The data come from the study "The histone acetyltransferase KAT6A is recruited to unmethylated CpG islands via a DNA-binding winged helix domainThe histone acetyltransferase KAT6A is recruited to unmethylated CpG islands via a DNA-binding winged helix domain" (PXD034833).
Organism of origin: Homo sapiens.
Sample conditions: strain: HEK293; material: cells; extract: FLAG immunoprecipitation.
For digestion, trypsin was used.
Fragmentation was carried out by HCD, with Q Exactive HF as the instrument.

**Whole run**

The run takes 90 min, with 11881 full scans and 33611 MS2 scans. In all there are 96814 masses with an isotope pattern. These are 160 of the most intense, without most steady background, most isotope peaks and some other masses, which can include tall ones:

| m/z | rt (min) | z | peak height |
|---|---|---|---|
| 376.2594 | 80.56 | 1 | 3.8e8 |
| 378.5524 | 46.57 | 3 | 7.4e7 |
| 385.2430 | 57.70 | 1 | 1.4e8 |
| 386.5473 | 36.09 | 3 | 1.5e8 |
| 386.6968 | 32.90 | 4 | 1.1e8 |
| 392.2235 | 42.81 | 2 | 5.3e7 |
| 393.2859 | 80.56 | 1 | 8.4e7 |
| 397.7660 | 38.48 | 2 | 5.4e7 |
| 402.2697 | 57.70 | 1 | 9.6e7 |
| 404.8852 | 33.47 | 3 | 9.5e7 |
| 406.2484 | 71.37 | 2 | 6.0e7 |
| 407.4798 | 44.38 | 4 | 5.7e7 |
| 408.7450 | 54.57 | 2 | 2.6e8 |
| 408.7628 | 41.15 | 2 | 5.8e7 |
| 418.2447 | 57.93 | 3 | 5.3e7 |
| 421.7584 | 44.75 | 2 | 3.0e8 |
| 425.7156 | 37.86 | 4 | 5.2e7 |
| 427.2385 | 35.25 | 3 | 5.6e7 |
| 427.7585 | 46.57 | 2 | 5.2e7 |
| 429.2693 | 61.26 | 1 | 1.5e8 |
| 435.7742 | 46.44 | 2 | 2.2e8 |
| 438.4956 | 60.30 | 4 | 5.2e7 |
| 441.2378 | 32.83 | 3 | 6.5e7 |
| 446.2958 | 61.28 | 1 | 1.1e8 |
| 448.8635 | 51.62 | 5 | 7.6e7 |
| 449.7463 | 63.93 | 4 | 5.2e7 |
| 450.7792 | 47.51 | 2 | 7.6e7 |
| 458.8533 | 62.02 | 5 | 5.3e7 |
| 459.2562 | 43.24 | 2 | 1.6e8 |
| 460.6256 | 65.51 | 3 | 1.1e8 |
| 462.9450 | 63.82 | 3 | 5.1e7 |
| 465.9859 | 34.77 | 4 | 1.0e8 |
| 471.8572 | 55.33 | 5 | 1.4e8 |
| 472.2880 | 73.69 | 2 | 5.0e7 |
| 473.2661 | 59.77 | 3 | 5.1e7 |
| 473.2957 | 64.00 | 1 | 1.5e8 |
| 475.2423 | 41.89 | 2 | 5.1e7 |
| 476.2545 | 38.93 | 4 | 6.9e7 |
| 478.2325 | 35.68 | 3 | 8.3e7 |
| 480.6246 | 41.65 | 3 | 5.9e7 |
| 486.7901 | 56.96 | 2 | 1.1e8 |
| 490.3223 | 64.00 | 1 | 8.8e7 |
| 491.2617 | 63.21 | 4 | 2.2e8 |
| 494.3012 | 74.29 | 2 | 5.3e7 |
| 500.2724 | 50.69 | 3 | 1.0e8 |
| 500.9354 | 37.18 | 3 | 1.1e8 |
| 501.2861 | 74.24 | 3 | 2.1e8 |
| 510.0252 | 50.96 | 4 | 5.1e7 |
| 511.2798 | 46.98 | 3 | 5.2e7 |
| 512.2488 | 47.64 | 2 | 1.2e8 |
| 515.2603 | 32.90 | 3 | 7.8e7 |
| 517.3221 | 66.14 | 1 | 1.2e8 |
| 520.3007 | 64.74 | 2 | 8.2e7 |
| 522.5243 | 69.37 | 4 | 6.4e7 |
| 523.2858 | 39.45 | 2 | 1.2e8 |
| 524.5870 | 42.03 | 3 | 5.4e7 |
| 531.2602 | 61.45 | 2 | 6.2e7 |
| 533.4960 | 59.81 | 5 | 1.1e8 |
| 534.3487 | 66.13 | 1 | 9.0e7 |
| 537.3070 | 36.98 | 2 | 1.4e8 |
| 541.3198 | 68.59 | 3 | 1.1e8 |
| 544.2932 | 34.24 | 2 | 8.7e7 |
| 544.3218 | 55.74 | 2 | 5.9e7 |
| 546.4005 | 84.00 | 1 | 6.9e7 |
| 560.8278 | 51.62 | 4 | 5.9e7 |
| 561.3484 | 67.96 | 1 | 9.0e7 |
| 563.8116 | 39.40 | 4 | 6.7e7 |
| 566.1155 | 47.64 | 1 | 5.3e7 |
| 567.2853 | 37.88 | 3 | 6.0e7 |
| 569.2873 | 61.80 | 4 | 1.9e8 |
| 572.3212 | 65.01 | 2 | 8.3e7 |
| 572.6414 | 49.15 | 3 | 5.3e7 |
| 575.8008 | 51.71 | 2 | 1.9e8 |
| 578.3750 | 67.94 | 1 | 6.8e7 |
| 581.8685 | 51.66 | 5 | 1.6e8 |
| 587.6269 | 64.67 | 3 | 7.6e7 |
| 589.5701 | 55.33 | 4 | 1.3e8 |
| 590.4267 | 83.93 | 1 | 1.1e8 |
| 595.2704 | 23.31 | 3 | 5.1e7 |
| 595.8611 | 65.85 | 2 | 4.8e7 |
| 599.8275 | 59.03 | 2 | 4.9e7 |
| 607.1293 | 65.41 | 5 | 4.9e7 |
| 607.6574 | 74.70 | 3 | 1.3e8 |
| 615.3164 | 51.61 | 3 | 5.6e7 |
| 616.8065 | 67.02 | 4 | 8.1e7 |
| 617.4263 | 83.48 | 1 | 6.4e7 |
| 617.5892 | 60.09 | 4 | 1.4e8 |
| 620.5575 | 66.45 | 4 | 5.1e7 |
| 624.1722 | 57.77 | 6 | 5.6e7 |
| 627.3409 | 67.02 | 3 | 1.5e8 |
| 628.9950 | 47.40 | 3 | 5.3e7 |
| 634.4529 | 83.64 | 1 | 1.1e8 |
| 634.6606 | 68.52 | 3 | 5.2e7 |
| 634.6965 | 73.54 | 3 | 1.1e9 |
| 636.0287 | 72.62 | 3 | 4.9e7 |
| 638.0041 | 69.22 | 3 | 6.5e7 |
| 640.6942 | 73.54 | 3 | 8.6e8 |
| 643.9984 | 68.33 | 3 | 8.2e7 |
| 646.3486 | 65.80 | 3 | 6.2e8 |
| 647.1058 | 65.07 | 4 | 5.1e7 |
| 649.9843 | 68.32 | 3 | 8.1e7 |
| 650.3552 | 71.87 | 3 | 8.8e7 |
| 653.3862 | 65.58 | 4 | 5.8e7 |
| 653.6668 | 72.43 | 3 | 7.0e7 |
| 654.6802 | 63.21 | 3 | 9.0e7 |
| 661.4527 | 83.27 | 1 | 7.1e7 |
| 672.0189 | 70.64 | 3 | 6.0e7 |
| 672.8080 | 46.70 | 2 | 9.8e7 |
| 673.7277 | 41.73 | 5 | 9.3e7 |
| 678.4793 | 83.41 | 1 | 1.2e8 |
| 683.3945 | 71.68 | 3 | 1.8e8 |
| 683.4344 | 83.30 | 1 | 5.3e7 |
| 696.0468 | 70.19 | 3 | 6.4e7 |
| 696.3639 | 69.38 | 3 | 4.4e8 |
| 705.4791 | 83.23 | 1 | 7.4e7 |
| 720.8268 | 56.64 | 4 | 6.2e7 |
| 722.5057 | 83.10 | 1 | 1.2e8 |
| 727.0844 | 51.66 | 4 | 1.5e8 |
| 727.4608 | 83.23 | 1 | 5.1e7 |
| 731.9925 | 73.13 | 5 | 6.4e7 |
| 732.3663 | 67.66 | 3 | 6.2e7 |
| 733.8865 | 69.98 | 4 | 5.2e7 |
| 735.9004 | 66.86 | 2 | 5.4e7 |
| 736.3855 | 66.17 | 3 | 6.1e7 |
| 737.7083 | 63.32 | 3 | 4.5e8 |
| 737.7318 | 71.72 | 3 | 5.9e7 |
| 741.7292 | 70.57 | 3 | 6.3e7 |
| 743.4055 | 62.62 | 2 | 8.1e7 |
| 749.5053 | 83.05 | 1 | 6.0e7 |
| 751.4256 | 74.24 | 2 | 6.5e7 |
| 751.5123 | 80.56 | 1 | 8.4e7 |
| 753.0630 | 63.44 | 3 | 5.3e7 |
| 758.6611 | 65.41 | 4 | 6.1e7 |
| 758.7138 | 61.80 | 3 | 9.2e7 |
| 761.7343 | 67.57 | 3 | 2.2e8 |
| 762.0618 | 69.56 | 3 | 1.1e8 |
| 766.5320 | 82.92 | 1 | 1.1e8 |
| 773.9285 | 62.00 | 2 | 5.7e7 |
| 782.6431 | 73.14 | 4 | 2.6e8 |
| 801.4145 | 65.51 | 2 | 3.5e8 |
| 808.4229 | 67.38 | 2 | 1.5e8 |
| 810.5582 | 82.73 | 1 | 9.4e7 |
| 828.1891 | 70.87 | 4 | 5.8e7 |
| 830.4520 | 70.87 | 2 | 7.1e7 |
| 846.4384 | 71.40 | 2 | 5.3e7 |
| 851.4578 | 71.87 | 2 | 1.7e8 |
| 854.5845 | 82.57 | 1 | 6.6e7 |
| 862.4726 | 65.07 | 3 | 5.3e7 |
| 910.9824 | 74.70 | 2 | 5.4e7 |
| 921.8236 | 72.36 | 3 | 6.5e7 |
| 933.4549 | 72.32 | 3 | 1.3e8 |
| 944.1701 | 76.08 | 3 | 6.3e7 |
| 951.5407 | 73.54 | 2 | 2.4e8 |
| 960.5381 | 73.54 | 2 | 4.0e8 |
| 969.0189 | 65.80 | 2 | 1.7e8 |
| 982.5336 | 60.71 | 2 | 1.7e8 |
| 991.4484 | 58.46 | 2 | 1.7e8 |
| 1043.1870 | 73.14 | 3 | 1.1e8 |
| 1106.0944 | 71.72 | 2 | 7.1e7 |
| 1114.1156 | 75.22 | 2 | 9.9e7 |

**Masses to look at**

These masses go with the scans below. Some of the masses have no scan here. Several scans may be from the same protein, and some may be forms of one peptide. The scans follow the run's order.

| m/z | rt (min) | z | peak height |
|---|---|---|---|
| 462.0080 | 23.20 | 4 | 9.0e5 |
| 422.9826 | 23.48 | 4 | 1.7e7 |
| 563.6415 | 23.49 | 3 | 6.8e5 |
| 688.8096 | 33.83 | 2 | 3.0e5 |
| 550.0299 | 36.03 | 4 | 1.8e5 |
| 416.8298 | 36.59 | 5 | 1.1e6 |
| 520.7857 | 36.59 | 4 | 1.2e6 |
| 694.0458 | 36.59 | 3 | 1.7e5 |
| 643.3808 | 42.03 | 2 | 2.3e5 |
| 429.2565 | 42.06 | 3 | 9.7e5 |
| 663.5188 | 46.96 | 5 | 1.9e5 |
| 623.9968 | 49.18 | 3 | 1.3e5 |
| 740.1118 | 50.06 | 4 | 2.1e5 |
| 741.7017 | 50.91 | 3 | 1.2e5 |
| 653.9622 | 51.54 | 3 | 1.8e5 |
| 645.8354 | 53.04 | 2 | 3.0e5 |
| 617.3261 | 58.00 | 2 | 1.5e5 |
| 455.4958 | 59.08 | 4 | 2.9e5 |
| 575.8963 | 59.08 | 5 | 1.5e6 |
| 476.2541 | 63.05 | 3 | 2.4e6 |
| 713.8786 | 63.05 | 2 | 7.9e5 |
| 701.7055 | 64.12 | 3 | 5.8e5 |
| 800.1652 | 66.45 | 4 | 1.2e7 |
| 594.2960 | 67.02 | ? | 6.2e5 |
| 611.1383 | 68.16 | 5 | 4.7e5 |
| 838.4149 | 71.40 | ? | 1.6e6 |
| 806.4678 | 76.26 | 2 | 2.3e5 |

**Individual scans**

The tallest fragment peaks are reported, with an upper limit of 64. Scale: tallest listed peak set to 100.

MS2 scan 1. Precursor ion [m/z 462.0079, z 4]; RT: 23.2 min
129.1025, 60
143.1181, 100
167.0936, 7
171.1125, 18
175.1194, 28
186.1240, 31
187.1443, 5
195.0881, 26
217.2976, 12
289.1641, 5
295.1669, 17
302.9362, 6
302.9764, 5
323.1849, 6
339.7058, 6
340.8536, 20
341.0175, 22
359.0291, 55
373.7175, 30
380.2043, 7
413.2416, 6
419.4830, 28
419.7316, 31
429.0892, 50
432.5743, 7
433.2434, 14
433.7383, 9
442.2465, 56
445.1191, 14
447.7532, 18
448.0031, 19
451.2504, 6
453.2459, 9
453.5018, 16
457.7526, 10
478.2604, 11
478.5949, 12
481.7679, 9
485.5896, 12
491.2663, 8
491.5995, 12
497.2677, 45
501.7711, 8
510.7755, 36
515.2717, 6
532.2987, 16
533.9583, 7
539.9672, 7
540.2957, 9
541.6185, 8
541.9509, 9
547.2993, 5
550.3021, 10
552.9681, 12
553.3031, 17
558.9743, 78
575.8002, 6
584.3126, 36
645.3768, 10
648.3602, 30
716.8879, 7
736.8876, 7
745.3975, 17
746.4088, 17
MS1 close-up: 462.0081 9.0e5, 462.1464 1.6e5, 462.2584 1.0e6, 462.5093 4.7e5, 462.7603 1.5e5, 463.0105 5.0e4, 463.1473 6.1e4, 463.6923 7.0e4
Call: GLGKGHKFHHTIGGSRR
Confidence: secure, 99%
Protein: Large ribosomal subunit protein eL15 (RPL15, P61313)
Peak labels: 175.1194 = y1; 532.2987 = y5; 645.3768 = y6; 373.7175 = y7++; 442.2465 = y8++; 295.1669 = y8+++; 510.7755 = y9++; 340.8536 = y9+++; 584.3126 = y10++; 648.3602 = y11++; 432.5743 = y11+++; 716.8879 = y12++; 478.2604 = y12+++; 745.3975 = y13++; 497.2677 = y13+++; 539.9672 = y14+++; 558.9743 = y15+++; 419.4830 = y15++++; 447.7532 = y16++++; 171.1125 = b2; 339.7058 = b7++; 413.2416 = b8++; 481.7679 = b9++; 515.2717 = y5-NH3; 433.2434 = y8-H2O++; 433.7383 = y8-NH3++; 501.7711 = y9-H2O++; 575.8002 = y10-NH3++; 736.8876 = y13-NH3++; 143.1181 = a2; 457.7526 = precursor-NH3++++; 167.0936 = internal-GH-CO; 186.1240 = internal-GK; 195.0881 = internal-GH; 323.1849 = internal-KGH; 380.2043 = internal-GKGH; 419.7316 = y15++++ isotope; 448.0031 = y16++++ isotope; 478.5949 = y12+++ isotope

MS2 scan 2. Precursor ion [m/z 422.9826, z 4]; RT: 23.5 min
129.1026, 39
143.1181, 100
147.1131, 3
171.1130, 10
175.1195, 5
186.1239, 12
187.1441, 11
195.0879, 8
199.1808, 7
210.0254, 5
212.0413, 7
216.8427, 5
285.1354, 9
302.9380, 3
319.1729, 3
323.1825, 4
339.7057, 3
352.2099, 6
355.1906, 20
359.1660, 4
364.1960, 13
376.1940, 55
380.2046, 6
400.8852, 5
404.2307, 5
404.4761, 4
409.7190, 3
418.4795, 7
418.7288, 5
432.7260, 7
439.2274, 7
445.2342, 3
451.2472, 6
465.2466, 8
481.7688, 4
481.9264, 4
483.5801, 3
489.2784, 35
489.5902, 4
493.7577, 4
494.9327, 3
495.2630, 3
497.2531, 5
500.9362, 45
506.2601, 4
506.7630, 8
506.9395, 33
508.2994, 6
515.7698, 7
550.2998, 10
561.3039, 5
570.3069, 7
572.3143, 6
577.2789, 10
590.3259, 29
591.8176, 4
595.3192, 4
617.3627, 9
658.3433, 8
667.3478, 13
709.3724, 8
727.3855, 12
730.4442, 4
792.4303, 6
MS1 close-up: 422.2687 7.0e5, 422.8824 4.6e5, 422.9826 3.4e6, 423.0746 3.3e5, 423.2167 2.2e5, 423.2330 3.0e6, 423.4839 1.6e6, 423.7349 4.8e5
Relative to scan 1, the neutral mass is about 156.10 Da lighter. Recurring here: scan 1's b2, b7++, b9++ and y1. Shifted by that mass, divided by the ion's charge: scan 1's y5 to 376.1940 (y4 here), y6 to 489.2784 (y5 here), y8++ to 364.1960 (y7++ here), y9++ to 432.7260 (y8++ here), y10++ to 506.2601 (y9++ here).
Call: GLGKGHKFHHTIGGSR
Confidence: secure, 99%
Protein: Large ribosomal subunit protein eL15 (RPL15, P61313)
Peak labels: 175.1195 = y1; 319.1729 = y3; 376.1940 = y4; 489.2784 = y5; 590.3259 = y6; 727.3855 = y7; 364.1960 = y7++; 432.7260 = y8++; 506.2601 = y9++; 570.3069 = y10++; 667.3478 = y12++; 445.2342 = y12+++; 506.9395 = y14+++; 171.1130 = b2; 339.7057 = b7++; 481.7688 = b9++; 400.8852 = b11+++; 359.1660 = y4-NH3; 572.3143 = y6-H2O; 709.3724 = y7-H2O; 355.1906 = y7-H2O++; 497.2531 = y9-H2O++; 561.3039 = y10-H2O++; 658.3433 = y12-H2O++; 404.2307 = b8-H2O++; 591.8176 = b11-H2O++; 143.1181 = a2; 418.4795 = precursor-H2O++++; 418.7288 = precursor-NH3++++; 186.1239 = internal-GK; 195.0879 = internal-GH; 285.1354 = internal-FH; 323.1825 = internal-KGH; 380.2046 = internal-GKGH

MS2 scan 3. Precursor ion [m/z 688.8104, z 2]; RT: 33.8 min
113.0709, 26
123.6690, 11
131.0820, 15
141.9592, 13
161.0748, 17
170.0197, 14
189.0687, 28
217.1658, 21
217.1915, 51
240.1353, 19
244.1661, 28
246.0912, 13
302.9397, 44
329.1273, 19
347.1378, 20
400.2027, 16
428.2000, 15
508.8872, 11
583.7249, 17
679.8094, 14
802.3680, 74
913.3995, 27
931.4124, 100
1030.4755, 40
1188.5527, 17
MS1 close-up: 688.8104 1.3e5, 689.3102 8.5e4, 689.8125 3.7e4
Call: GMGTVEGGDQSNPK
Confidence: probable, 90%
Protein: Treacle protein (TCOF1, Q13428)
Peak labels: 244.1661 = y2; 802.3680 = y8; 931.4124 = y9; 1030.4755 = y10; 1188.5527 = y12; 189.0687 = b2; 246.0912 = b3; 347.1378 = b4; 913.3995 = y9-H2O; 329.1273 = b4-H2O; 428.2000 = b5-H2O; 161.0748 = a2; 679.8094 = precursor-H2O++

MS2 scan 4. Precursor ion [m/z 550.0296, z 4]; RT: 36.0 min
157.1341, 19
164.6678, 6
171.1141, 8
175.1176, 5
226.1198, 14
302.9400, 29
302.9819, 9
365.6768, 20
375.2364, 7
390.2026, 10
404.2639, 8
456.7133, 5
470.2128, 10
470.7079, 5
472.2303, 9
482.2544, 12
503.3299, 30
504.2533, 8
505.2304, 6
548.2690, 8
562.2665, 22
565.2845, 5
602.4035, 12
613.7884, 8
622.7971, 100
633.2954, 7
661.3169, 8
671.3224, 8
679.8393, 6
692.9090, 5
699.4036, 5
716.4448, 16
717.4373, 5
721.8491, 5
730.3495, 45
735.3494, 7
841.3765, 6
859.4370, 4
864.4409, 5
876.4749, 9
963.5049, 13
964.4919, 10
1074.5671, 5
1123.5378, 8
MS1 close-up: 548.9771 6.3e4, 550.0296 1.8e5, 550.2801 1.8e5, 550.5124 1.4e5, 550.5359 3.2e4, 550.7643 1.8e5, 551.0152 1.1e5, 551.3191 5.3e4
Call: AIHERGEAVC(+57.02)PTC(+57.02)NVVTRK
Confidence: secure, 99%
Protein: Zinc finger protein 512B (ZNF512B, Q96KM6)
Peak labels: 404.2639 = y3; 503.3299 = y4; 602.4035 = y5; 716.4448 = y6; 876.4749 = y7; 1074.5671 = y9; 226.1198 = b4++; 864.4409 = b8; 963.5049 = b9; 482.2544 = b9++; 1123.5378 = b10; 562.2665 = b10++; 661.3169 = b12++; 699.4036 = y6-NH3; 859.4370 = y7-NH3; 157.1341 = a2; 671.3224 = internal-PTC(+57.02)NVV

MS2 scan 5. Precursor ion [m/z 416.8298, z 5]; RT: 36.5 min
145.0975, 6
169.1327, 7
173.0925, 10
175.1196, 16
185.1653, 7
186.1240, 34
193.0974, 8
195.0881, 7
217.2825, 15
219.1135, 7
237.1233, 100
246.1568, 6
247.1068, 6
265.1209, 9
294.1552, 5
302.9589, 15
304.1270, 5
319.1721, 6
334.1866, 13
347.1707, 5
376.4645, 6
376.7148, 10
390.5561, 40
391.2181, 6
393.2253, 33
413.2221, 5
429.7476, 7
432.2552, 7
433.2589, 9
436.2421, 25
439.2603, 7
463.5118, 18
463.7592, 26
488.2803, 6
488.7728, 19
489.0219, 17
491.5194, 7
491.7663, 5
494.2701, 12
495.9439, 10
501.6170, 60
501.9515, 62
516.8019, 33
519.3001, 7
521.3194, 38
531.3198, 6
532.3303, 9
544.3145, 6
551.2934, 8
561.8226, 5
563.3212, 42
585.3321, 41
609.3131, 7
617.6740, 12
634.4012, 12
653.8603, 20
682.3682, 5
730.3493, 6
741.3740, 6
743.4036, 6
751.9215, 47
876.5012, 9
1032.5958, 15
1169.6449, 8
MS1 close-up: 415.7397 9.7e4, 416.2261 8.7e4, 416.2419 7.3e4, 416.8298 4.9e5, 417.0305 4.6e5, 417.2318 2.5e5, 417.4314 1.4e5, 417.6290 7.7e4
Call: GATYGKPVHHGVNQLKFAR
Confidence: secure, 99%
Protein: Large ribosomal subunit protein eL15 (RPL15, P61313)
Peak labels: 175.1196 = y1; 246.1568 = y2; 393.2253 = y3; 521.3194 = y4; 634.4012 = y5; 876.5012 = y7; 1032.5958 = y9; 516.8019 = y9++; 1169.6449 = y10; 585.3321 = y10++; 390.5561 = y10+++; 653.8603 = y11++; 436.2421 = y11+++; 751.9215 = y13++; 501.6170 = y13+++; 544.3145 = y14+++; 563.3212 = y15+++; 617.6740 = y16+++; 391.2181 = y17^5; 743.4036 = y13-NH3++; 145.0975 = internal-AT-CO; 173.0925 = internal-AT; 186.1240 = internal-GK; 195.0881 = internal-HG; 219.1135 = internal-FA; 237.1233 = internal-TY-CO; 247.1068 = internal-TY-H2O; 265.1209 = internal-TY; 294.1552 = internal-HGV; 334.1866 = internal-PVH; 501.9515 = y13+++ isotope

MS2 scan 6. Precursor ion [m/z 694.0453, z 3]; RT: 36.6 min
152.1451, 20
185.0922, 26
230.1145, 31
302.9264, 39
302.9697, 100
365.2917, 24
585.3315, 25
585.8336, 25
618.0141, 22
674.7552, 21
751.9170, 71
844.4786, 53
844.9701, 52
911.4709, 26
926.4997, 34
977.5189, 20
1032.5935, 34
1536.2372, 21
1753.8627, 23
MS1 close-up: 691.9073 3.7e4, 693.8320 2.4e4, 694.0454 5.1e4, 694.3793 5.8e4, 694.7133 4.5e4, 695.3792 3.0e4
Same neutral mass as scan 5, at another charge and at about the same time. Recurring here: scan 5's y9, y10++ and y13++.
Call: GATYGKPVHHGVNQLKFAR
Confidence: probable, 90%
Protein: Large ribosomal subunit protein eL15 (RPL15, P61313)
Peak labels: 1032.5935 = y9; 585.3315 = y10++; 751.9170 = y13++; 844.4786 = y15++; 230.1145 = b3; 911.4709 = b9; 585.8336 = y10++ isotope

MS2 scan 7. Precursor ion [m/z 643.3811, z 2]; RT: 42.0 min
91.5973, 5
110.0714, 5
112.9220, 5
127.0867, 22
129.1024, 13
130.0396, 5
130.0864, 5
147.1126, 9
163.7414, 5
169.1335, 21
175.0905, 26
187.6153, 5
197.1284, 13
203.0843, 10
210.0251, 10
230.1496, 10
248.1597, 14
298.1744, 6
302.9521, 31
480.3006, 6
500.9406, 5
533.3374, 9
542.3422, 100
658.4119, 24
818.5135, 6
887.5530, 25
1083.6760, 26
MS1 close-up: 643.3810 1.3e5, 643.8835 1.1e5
Call: AMPVTKPITVTK
Confidence: probable, 90%
Protein: Zinc finger protein 512B (ZNF512B, Q96KM6)
Peak labels: 147.1126 = y1; 248.1597 = y2; 658.4119 = y6; 887.5530 = y8; 1083.6760 = y10; 542.3422 = y10++; 203.0843 = b2; 129.1024 = y1-H2O; 130.0864 = y1-NH3; 230.1496 = y2-H2O; 533.3374 = y10-H2O++; 175.0905 = a2; 169.1335 = internal-PV-CO; 197.1284 = internal-PV; 298.1744 = internal-PVT

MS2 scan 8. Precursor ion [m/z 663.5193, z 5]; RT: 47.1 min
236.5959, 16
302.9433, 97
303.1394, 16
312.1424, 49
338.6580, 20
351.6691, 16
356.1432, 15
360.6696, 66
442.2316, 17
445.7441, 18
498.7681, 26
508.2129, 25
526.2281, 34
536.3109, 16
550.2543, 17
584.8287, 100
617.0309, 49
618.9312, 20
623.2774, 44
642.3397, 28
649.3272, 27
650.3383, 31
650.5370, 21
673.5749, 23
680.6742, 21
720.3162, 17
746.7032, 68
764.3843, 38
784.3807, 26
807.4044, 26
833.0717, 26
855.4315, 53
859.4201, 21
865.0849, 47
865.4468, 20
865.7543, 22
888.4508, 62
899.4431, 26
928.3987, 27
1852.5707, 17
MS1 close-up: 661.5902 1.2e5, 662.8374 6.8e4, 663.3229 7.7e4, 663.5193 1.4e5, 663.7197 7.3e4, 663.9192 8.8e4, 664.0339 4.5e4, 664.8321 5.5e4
Call: SEHTAPPPEEPTDKSPEAEDPLGVERTPSGR isolated at M+1
Confidence: probable, 90%
Protein: Zinc finger protein 512B (ZNF512B, Q96KM6)
Peak labels: 584.8287 = y11++; 642.3397 = y12++; 855.4315 = y16++; 680.6742 = y19+++; 746.7032 = y21+++; 865.0849 = y24+++; 526.2281 = b5; 623.2774 = b6; 312.1424 = b6++; 360.6696 = b7++; 508.2129 = b5-H2O; 303.1394 = b6-H2O++; 351.6691 = b7-H2O++; 356.1432 = internal-PEE; 442.2316 = internal-PTDK; 550.2543 = internal-PPPEE

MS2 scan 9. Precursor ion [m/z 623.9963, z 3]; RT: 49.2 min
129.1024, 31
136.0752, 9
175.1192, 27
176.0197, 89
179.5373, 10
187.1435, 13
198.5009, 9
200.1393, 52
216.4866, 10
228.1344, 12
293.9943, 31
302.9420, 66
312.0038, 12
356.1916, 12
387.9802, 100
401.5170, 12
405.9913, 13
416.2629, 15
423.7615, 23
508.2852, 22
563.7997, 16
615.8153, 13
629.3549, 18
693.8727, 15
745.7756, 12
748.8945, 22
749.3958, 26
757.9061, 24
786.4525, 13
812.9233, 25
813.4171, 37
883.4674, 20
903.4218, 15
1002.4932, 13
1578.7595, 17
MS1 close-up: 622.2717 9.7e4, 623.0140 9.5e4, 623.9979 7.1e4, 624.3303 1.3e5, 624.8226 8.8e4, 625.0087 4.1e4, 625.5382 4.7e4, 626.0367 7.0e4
Call: NLQQELETQNQKLQR
Confidence: secure, 99%
Protein: Kinesin-like protein KIF23 (KIF23, Q02241)
Peak labels: 175.1192 = y1; 416.2629 = y3; 786.4525 = y6; 508.2852 = y8++; 629.3549 = y10++; 693.8727 = y11++; 757.9061 = y12++; 228.1344 = b2; 356.1916 = b3; 563.7997 = y9-H2O++; 748.8945 = y12-H2O++; 749.3958 = y12-NH3++; 812.9233 = y13-H2O++; 813.4171 = y13-NH3++; 200.1393 = a2

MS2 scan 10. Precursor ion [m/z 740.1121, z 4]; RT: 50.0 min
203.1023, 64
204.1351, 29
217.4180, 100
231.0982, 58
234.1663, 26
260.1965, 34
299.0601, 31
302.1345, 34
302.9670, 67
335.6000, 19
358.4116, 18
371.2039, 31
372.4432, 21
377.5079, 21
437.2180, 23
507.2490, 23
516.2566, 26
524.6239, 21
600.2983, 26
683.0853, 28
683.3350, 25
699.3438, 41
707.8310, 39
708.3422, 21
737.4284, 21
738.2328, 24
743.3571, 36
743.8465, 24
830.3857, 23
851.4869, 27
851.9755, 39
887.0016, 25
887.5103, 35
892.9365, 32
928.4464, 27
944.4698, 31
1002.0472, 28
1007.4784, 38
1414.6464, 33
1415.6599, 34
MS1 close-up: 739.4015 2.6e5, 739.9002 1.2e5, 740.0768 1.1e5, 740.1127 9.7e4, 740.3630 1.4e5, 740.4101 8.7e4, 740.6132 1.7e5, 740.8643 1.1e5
Call: TEAKEVTNASAAGNKAPGKGNMMSNFFGK
Confidence: probable, 90%
Protein: DNA polymerase delta subunit 3 (POLD3, Q15054)
Peak labels: 204.1351 = y2; 699.3438 = y6; 830.3857 = y7; 1414.6464 = y13; 707.8310 = y13++; 743.3571 = y14++; 892.9365 = y17++; 928.4464 = y18++; 1007.4784 = y20++; 231.0982 = b2; 302.1345 = b3; 437.2180 = b8++; 944.4698 = b9; 516.2566 = b10++; 507.2490 = b10-H2O++; 203.1023 = a2; 371.2039 = internal-AGNK; 1415.6599 = y13 isotope

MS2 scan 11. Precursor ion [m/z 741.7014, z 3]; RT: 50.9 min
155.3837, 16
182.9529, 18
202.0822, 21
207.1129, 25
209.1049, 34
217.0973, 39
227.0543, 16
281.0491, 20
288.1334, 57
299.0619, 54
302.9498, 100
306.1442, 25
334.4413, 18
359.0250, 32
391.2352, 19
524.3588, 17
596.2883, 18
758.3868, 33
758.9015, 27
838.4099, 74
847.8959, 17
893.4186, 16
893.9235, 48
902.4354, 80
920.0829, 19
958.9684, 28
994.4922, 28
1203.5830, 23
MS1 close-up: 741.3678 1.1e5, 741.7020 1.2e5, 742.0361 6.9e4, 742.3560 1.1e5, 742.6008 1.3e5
Call: FSAIQC(+57.02)AAAVPRAPAESSSSSK isolated at M+1
Confidence: probable, 90%
Protein: DNA polymerase delta subunit 3 (POLD3, Q15054)
Peak labels: 1203.5830 = y12; 758.3868 = y16++; 838.4099 = y17++; 902.4354 = y18++; 958.9684 = y19++; 994.4922 = y20++; 306.1442 = b3; 893.4186 = y18-H2O++; 893.9235 = y18-NH3++; 217.0973 = b2-H2O; 288.1334 = b3-H2O; 207.1129 = a2

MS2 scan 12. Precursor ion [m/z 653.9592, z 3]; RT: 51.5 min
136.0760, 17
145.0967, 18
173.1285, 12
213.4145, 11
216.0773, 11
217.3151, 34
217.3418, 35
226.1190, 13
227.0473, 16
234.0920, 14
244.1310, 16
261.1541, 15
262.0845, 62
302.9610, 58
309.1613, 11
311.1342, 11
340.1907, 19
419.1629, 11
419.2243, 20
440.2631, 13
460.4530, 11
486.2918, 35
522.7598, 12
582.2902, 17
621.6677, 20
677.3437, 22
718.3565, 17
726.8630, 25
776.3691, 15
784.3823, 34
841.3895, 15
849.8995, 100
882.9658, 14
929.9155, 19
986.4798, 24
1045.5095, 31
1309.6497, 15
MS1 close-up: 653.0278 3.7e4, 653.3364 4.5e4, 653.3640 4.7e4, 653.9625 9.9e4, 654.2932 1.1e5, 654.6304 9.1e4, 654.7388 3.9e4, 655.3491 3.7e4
Call: TC(+57.02)MDVLRENQMYGTNK
Confidence: secure, 99%
Protein: Kinesin-like protein KIF23 (KIF23, Q02241)
Peak labels: 261.1541 = y2; 419.2243 = y4; 582.2902 = y5; 841.3895 = y7; 677.3437 = y11++; 726.8630 = y12++; 784.3823 = y13++; 849.8995 = y14++; 929.9155 = y15++; 262.0845 = b2; 244.1310 = y2-NH3; 718.3565 = y12-NH3++; 234.0920 = a2; 136.0760 = immonium Y

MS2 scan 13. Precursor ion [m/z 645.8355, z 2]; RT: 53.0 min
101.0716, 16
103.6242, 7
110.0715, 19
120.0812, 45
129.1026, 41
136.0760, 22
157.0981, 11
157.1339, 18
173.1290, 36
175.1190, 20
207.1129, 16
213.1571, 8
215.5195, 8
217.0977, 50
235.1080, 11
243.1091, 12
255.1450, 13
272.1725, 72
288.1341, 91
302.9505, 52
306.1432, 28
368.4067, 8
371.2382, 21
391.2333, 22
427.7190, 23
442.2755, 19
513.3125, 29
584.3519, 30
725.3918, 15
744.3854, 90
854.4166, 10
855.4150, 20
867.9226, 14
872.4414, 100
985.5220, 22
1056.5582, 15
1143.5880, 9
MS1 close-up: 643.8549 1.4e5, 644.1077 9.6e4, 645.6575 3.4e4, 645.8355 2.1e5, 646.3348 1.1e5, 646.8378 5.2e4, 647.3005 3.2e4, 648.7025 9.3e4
Call: FSAIQC(+57.02)AAAVPR
Confidence: secure, 99%
Protein: DNA polymerase delta subunit 3 (POLD3, Q15054)
Peak labels: 175.1190 = y1; 272.1725 = y2; 371.2382 = y3; 442.2755 = y4; 513.3125 = y5; 584.3519 = y6; 744.3854 = y7; 872.4414 = y8; 985.5220 = y9; 1056.5582 = y10; 1143.5880 = y11; 235.1080 = b2; 306.1432 = b3; 255.1450 = y2-NH3; 855.4150 = y8-NH3; 217.0977 = b2-H2O; 288.1341 = b3-H2O; 207.1129 = a2; 101.0716 = immonium Q; 120.0812 = immonium F

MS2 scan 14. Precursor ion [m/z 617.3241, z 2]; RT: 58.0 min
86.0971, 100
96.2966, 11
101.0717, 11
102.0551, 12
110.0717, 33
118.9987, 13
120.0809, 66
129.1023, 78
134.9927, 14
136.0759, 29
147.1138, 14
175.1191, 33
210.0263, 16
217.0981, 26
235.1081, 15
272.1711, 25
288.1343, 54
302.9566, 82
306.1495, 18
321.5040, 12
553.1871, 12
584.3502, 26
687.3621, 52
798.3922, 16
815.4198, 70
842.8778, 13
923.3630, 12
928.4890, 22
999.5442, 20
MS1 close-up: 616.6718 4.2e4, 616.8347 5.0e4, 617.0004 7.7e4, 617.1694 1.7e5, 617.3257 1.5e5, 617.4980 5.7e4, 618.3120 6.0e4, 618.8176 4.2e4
Against scan 13, this peptide measures about 57.02 Da lighter. Recurring here: scan 13's b2, b3, y1, y2 and y6. Moved by the same mass: scan 13's y7 to 687.3621, y8 to 815.4198, y9 to 928.4890, y10 to 999.5442.
Call: FSAIQCAAAVPR
Confidence: secure, 99%
Protein: DNA polymerase delta subunit 3 (POLD3, Q15054)
Peak labels: 175.1191 = y1; 272.1711 = y2; 584.3502 = y6; 687.3621 = y7; 815.4198 = y8; 928.4890 = y9; 999.5442 = y10; 235.1081 = b2; 306.1495 = b3; 798.3922 = y8-NH3; 217.0981 = b2-H2O; 288.1343 = b3-H2O; 86.0971 = immonium L/I; 101.0717 = immonium Q; 120.0809 = immonium F

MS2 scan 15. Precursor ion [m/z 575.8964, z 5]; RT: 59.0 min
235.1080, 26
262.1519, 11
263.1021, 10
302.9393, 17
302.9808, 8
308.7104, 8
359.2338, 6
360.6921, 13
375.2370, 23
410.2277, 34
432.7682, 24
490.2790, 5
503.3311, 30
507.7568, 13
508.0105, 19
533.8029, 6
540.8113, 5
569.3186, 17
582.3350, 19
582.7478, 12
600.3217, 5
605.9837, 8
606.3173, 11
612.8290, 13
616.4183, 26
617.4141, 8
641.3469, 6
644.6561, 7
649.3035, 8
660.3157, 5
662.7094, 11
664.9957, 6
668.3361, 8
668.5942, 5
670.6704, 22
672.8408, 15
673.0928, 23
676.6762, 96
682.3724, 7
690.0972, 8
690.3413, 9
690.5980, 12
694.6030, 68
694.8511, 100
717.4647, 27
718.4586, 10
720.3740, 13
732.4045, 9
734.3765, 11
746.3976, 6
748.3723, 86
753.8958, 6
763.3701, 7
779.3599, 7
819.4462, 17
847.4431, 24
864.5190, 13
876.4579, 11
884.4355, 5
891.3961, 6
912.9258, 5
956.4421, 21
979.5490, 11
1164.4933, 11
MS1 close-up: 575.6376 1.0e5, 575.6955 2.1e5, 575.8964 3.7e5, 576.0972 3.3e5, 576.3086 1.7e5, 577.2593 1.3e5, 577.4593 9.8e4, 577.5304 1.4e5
Call: unknown

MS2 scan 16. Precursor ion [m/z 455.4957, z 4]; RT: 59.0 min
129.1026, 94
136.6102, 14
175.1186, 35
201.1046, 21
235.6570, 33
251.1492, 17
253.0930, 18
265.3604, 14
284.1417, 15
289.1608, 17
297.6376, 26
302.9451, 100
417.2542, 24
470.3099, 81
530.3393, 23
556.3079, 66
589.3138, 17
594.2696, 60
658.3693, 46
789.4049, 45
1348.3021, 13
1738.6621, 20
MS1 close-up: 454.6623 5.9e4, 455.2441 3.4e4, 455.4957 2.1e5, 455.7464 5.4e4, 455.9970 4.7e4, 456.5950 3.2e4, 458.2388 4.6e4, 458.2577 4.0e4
Call: LPMLHDPPKMGMPVVR isolated at M+1
Confidence: probable, 90%
Protein: Zinc finger protein 512B (ZNF512B, Q96KM6)
Peak labels: 175.1186 = y1; 470.3099 = y4; 235.6570 = y4++; 658.3693 = y6; 789.4049 = y7; 556.3079 = y10++; 594.2696 = internal-PMLHD

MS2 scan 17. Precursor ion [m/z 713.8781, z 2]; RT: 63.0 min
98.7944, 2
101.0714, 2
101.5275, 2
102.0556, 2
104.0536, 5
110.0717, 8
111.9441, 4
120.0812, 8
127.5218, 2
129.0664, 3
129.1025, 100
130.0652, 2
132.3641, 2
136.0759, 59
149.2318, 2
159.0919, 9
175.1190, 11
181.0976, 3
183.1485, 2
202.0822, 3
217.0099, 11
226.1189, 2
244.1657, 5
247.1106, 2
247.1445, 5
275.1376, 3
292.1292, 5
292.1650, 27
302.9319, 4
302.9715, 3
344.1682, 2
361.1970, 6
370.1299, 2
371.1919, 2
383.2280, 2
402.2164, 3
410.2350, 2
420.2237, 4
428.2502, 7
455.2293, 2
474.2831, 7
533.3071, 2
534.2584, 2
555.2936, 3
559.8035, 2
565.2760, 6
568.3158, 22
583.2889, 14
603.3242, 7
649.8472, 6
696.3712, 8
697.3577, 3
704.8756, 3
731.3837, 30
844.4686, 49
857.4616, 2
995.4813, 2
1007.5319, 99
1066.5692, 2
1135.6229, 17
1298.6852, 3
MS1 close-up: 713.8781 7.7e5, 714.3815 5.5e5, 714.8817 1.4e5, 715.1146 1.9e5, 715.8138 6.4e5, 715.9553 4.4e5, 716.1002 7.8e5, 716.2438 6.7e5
Call: GAYKYIQELWR
Confidence: secure, 99%
Protein: Large ribosomal subunit protein eL15 (RPL15, P61313)
Peak labels: 175.1190 = y1; 361.1970 = y2; 474.2831 = y3; 603.3242 = y4; 731.3837 = y5; 844.4686 = y6; 1007.5319 = y7; 1135.6229 = y8; 568.3158 = y8++; 1298.6852 = y9; 649.8472 = y9++; 129.0664 = b2; 292.1292 = b3; 420.2237 = b4; 583.2889 = b5; 696.3712 = b6; 344.1682 = y2-NH3; 559.8035 = y8-NH3++; 402.2164 = b4-H2O; 565.2760 = b5-H2O; 101.0714 = a2; 555.2936 = a5; 704.8756 = precursor-H2O++; 292.1650 = internal-YK; 371.1919 = internal-IQE; 455.2293 = internal-YKY; 533.3071 = internal-KYIQ; 534.2584 = internal-YIQE; 102.0556 = immonium E; 136.0759 = immonium Y; 159.0919 = immonium W

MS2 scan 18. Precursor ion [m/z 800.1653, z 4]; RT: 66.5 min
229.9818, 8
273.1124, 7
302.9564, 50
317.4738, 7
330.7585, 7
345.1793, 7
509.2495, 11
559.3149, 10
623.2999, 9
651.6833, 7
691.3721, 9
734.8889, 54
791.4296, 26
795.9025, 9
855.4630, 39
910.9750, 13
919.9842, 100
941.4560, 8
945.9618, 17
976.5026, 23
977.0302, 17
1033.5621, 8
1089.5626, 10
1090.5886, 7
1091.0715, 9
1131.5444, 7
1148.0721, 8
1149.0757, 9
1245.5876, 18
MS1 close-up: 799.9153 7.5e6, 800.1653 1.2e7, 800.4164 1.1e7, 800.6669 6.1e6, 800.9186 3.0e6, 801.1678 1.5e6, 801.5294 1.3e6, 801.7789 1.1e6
Call: ESSRSHSVFNIKLVQAPLDADGDNVLQEK isolated at M+1
Confidence: outside chance, 30%
Protein: Kinesin-like protein KIF23 (KIF23, Q02241), if the peptide is right
Peak labels: 977.0302 = y18++; 651.6833 = y18+++; 1033.5621 = y19++; 509.2495 = b9++; 1131.5444 = b10; 1090.5886 = b20++; 1148.0721 = b21++; 734.8889 = b13-NH3++

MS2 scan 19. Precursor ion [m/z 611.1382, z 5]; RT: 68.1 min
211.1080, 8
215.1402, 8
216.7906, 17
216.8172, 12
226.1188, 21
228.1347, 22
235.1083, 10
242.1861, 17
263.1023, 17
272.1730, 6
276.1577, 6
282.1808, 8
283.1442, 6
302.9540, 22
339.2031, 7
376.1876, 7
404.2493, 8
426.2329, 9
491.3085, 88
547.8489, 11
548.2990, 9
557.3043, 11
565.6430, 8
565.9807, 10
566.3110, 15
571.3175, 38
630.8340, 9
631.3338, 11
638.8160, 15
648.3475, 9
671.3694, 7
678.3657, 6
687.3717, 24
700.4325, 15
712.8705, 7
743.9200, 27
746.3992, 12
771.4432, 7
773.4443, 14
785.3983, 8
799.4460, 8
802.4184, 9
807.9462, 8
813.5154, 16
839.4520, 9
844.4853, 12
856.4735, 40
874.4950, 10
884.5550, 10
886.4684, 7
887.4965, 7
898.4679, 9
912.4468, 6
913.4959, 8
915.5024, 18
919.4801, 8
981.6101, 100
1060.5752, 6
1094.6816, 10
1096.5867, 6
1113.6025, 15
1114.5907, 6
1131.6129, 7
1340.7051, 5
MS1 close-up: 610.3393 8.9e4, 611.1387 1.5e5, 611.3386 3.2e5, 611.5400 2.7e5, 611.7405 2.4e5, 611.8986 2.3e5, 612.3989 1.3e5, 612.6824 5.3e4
Call: LNYTRPGLPTLNPQLLEAWKNEVKEK
Confidence: secure, 99%
Protein: Zinc finger protein 512B (ZNF512B, Q96KM6)
Peak labels: 276.1577 = y2; 404.2493 = y3; 746.3992 = y6; 874.4950 = y7; 1060.5752 = y8; 1131.6129 = y9; 566.3110 = y9++; 630.8340 = y10++; 687.3717 = y11++; 743.9200 = y12++; 807.9462 = y13++; 856.4735 = y14++; 571.3175 = y14+++; 913.4959 = y15++; 228.1347 = b2; 648.3475 = b5; 802.4184 = b7; 915.5024 = b8; 1113.6025 = b10; 557.3043 = b10++; 1114.5907 = y9-NH3; 678.3657 = y11-H2O++; 211.1080 = b2-NH3; 785.3983 = b7-NH3; 898.4679 = b8-NH3; 1096.5867 = b10-NH3; 548.2990 = b10-H2O++; 887.4965 = b16-H2O++; 215.1402 = internal-TL; 226.1188 = internal-PQ; 339.2031 = internal-PQL; 426.2329 = internal-PTLN; 631.3338 = y10++ isotope

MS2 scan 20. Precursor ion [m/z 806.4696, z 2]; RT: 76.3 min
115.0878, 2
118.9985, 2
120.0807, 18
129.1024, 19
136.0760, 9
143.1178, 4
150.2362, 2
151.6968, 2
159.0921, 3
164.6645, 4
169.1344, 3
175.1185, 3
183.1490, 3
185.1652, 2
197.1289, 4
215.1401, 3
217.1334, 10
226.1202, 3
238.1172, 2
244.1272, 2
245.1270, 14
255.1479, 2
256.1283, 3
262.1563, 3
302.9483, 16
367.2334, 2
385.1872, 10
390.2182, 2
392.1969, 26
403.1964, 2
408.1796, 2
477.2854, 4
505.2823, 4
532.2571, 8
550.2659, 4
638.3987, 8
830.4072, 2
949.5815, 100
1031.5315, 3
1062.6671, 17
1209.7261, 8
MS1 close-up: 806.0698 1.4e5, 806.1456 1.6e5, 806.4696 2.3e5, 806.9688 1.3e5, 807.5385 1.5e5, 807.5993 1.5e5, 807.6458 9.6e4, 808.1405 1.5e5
Call: SAPFFIPTIPGLVPR
Confidence: probable, 90%
Protein: WD repeat-containing protein 36 (WDR36, Q8NI36)
Peak labels: 175.1185 = y1; 638.3987 = y6; 949.5815 = y9; 1062.6671 = y10; 1209.7261 = y11; 256.1283 = b3; 403.1964 = b4; 550.2659 = b5; 255.1479 = y2-NH3; 238.1172 = b3-H2O; 385.1872 = b4-H2O; 532.2571 = b5-H2O; 169.1344 = internal-VP-CO; 197.1289 = internal-VP; 215.1401 = internal-TI; 217.1334 = internal-PF-CO; 245.1270 = internal-PF; 367.2334 = internal-PGLV; 392.1969 = internal-PFF; 505.2823 = internal-PFFI; 120.0807 = immonium F

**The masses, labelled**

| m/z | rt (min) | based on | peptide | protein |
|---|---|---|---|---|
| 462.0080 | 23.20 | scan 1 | GLGKGHKFHHTIGGSRR | RPL15 |
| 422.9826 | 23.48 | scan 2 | GLGKGHKFHHTIGGSR | RPL15 |
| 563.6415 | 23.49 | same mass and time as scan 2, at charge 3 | GLGKGHKFHHTIGGSR | RPL15 |
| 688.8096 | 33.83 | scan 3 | GMGTVEGGDQSNPK | TCOF1 |
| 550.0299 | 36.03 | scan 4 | AIHERGEAVC(+57.02)PTC(+57.02)NVVTRK | ZNF512B |
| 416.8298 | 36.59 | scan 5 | GATYGKPVHHGVNQLKFAR | RPL15 |
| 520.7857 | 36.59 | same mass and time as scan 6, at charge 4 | GATYGKPVHHGVNQLKFAR | RPL15 |
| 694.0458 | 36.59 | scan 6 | GATYGKPVHHGVNQLKFAR | RPL15 |
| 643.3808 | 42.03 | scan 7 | AMPVTKPITVTK | ZNF512B |
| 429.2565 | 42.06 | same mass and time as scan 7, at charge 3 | AMPVTKPITVTK | ZNF512B |
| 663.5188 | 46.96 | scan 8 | SEHTAPPPEEPTDKSPEAEDPLGVERTPSGR isolated at M+1 | ZNF512B |
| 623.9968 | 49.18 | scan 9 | NLQQELETQNQKLQR | KIF23 |
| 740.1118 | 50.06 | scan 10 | TEAKEVTNASAAGNKAPGKGNMMSNFFGK | POLD3 |
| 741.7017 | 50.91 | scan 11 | FSAIQC(+57.02)AAAVPRAPAESSSSSK isolated at M+1 | POLD3 |
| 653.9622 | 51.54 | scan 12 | TC(+57.02)MDVLRENQMYGTNK | KIF23 |
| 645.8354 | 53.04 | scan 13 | FSAIQC(+57.02)AAAVPR | POLD3 |
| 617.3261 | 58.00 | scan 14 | FSAIQCAAAVPR | POLD3 |
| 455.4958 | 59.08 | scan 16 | LPMLHDPPKMGMPVVR isolated at M+1 | ZNF512B |
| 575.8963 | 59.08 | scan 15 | not assigned | - |
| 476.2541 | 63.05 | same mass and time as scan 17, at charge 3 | GAYKYIQELWR | RPL15 |
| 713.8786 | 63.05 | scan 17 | GAYKYIQELWR | RPL15 |
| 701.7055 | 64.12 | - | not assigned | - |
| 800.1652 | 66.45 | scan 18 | ESSRSHSVFNIKLVQAPLDADGDNVLQEK isolated at M+1 (only a guess) | KIF23, if the peptide is right |
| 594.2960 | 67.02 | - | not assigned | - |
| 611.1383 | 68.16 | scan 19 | LNYTRPGLPTLNPQLLEAWKNEVKEK | ZNF512B |
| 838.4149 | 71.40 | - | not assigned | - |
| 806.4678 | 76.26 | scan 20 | SAPFFIPTIPGLVPR | WDR36 |

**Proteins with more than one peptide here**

- Scans 1, 2, 5, 6 and 17: 4 peptides of Large ribosomal subunit protein eL15 (RPL15, P61313). These scans cover residues 2-12, 78-96 and 173-189 of its 204 residues.
- Scans 4, 7, 8, 16 and 19: 5 peptides of Zinc finger protein 512B (ZNF512B, Q96KM6). These scans cover residues 31-46, 251-262, 503-521, 651-681 and 722-747 of its 892 residues.
- Scans 9 and 12: 2 peptides of Kinesin-like protein KIF23 (KIF23, Q02241). These scans cover residues 369-384 and 588-602 of its 960 residues. Scan 18 may belong here too.
- Scans 10, 11, 13 and 14: 3 peptides of DNA polymerase delta subunit 3 (POLD3, Q15054). These scans cover residues 132-153 and 213-241 of its 466 residues.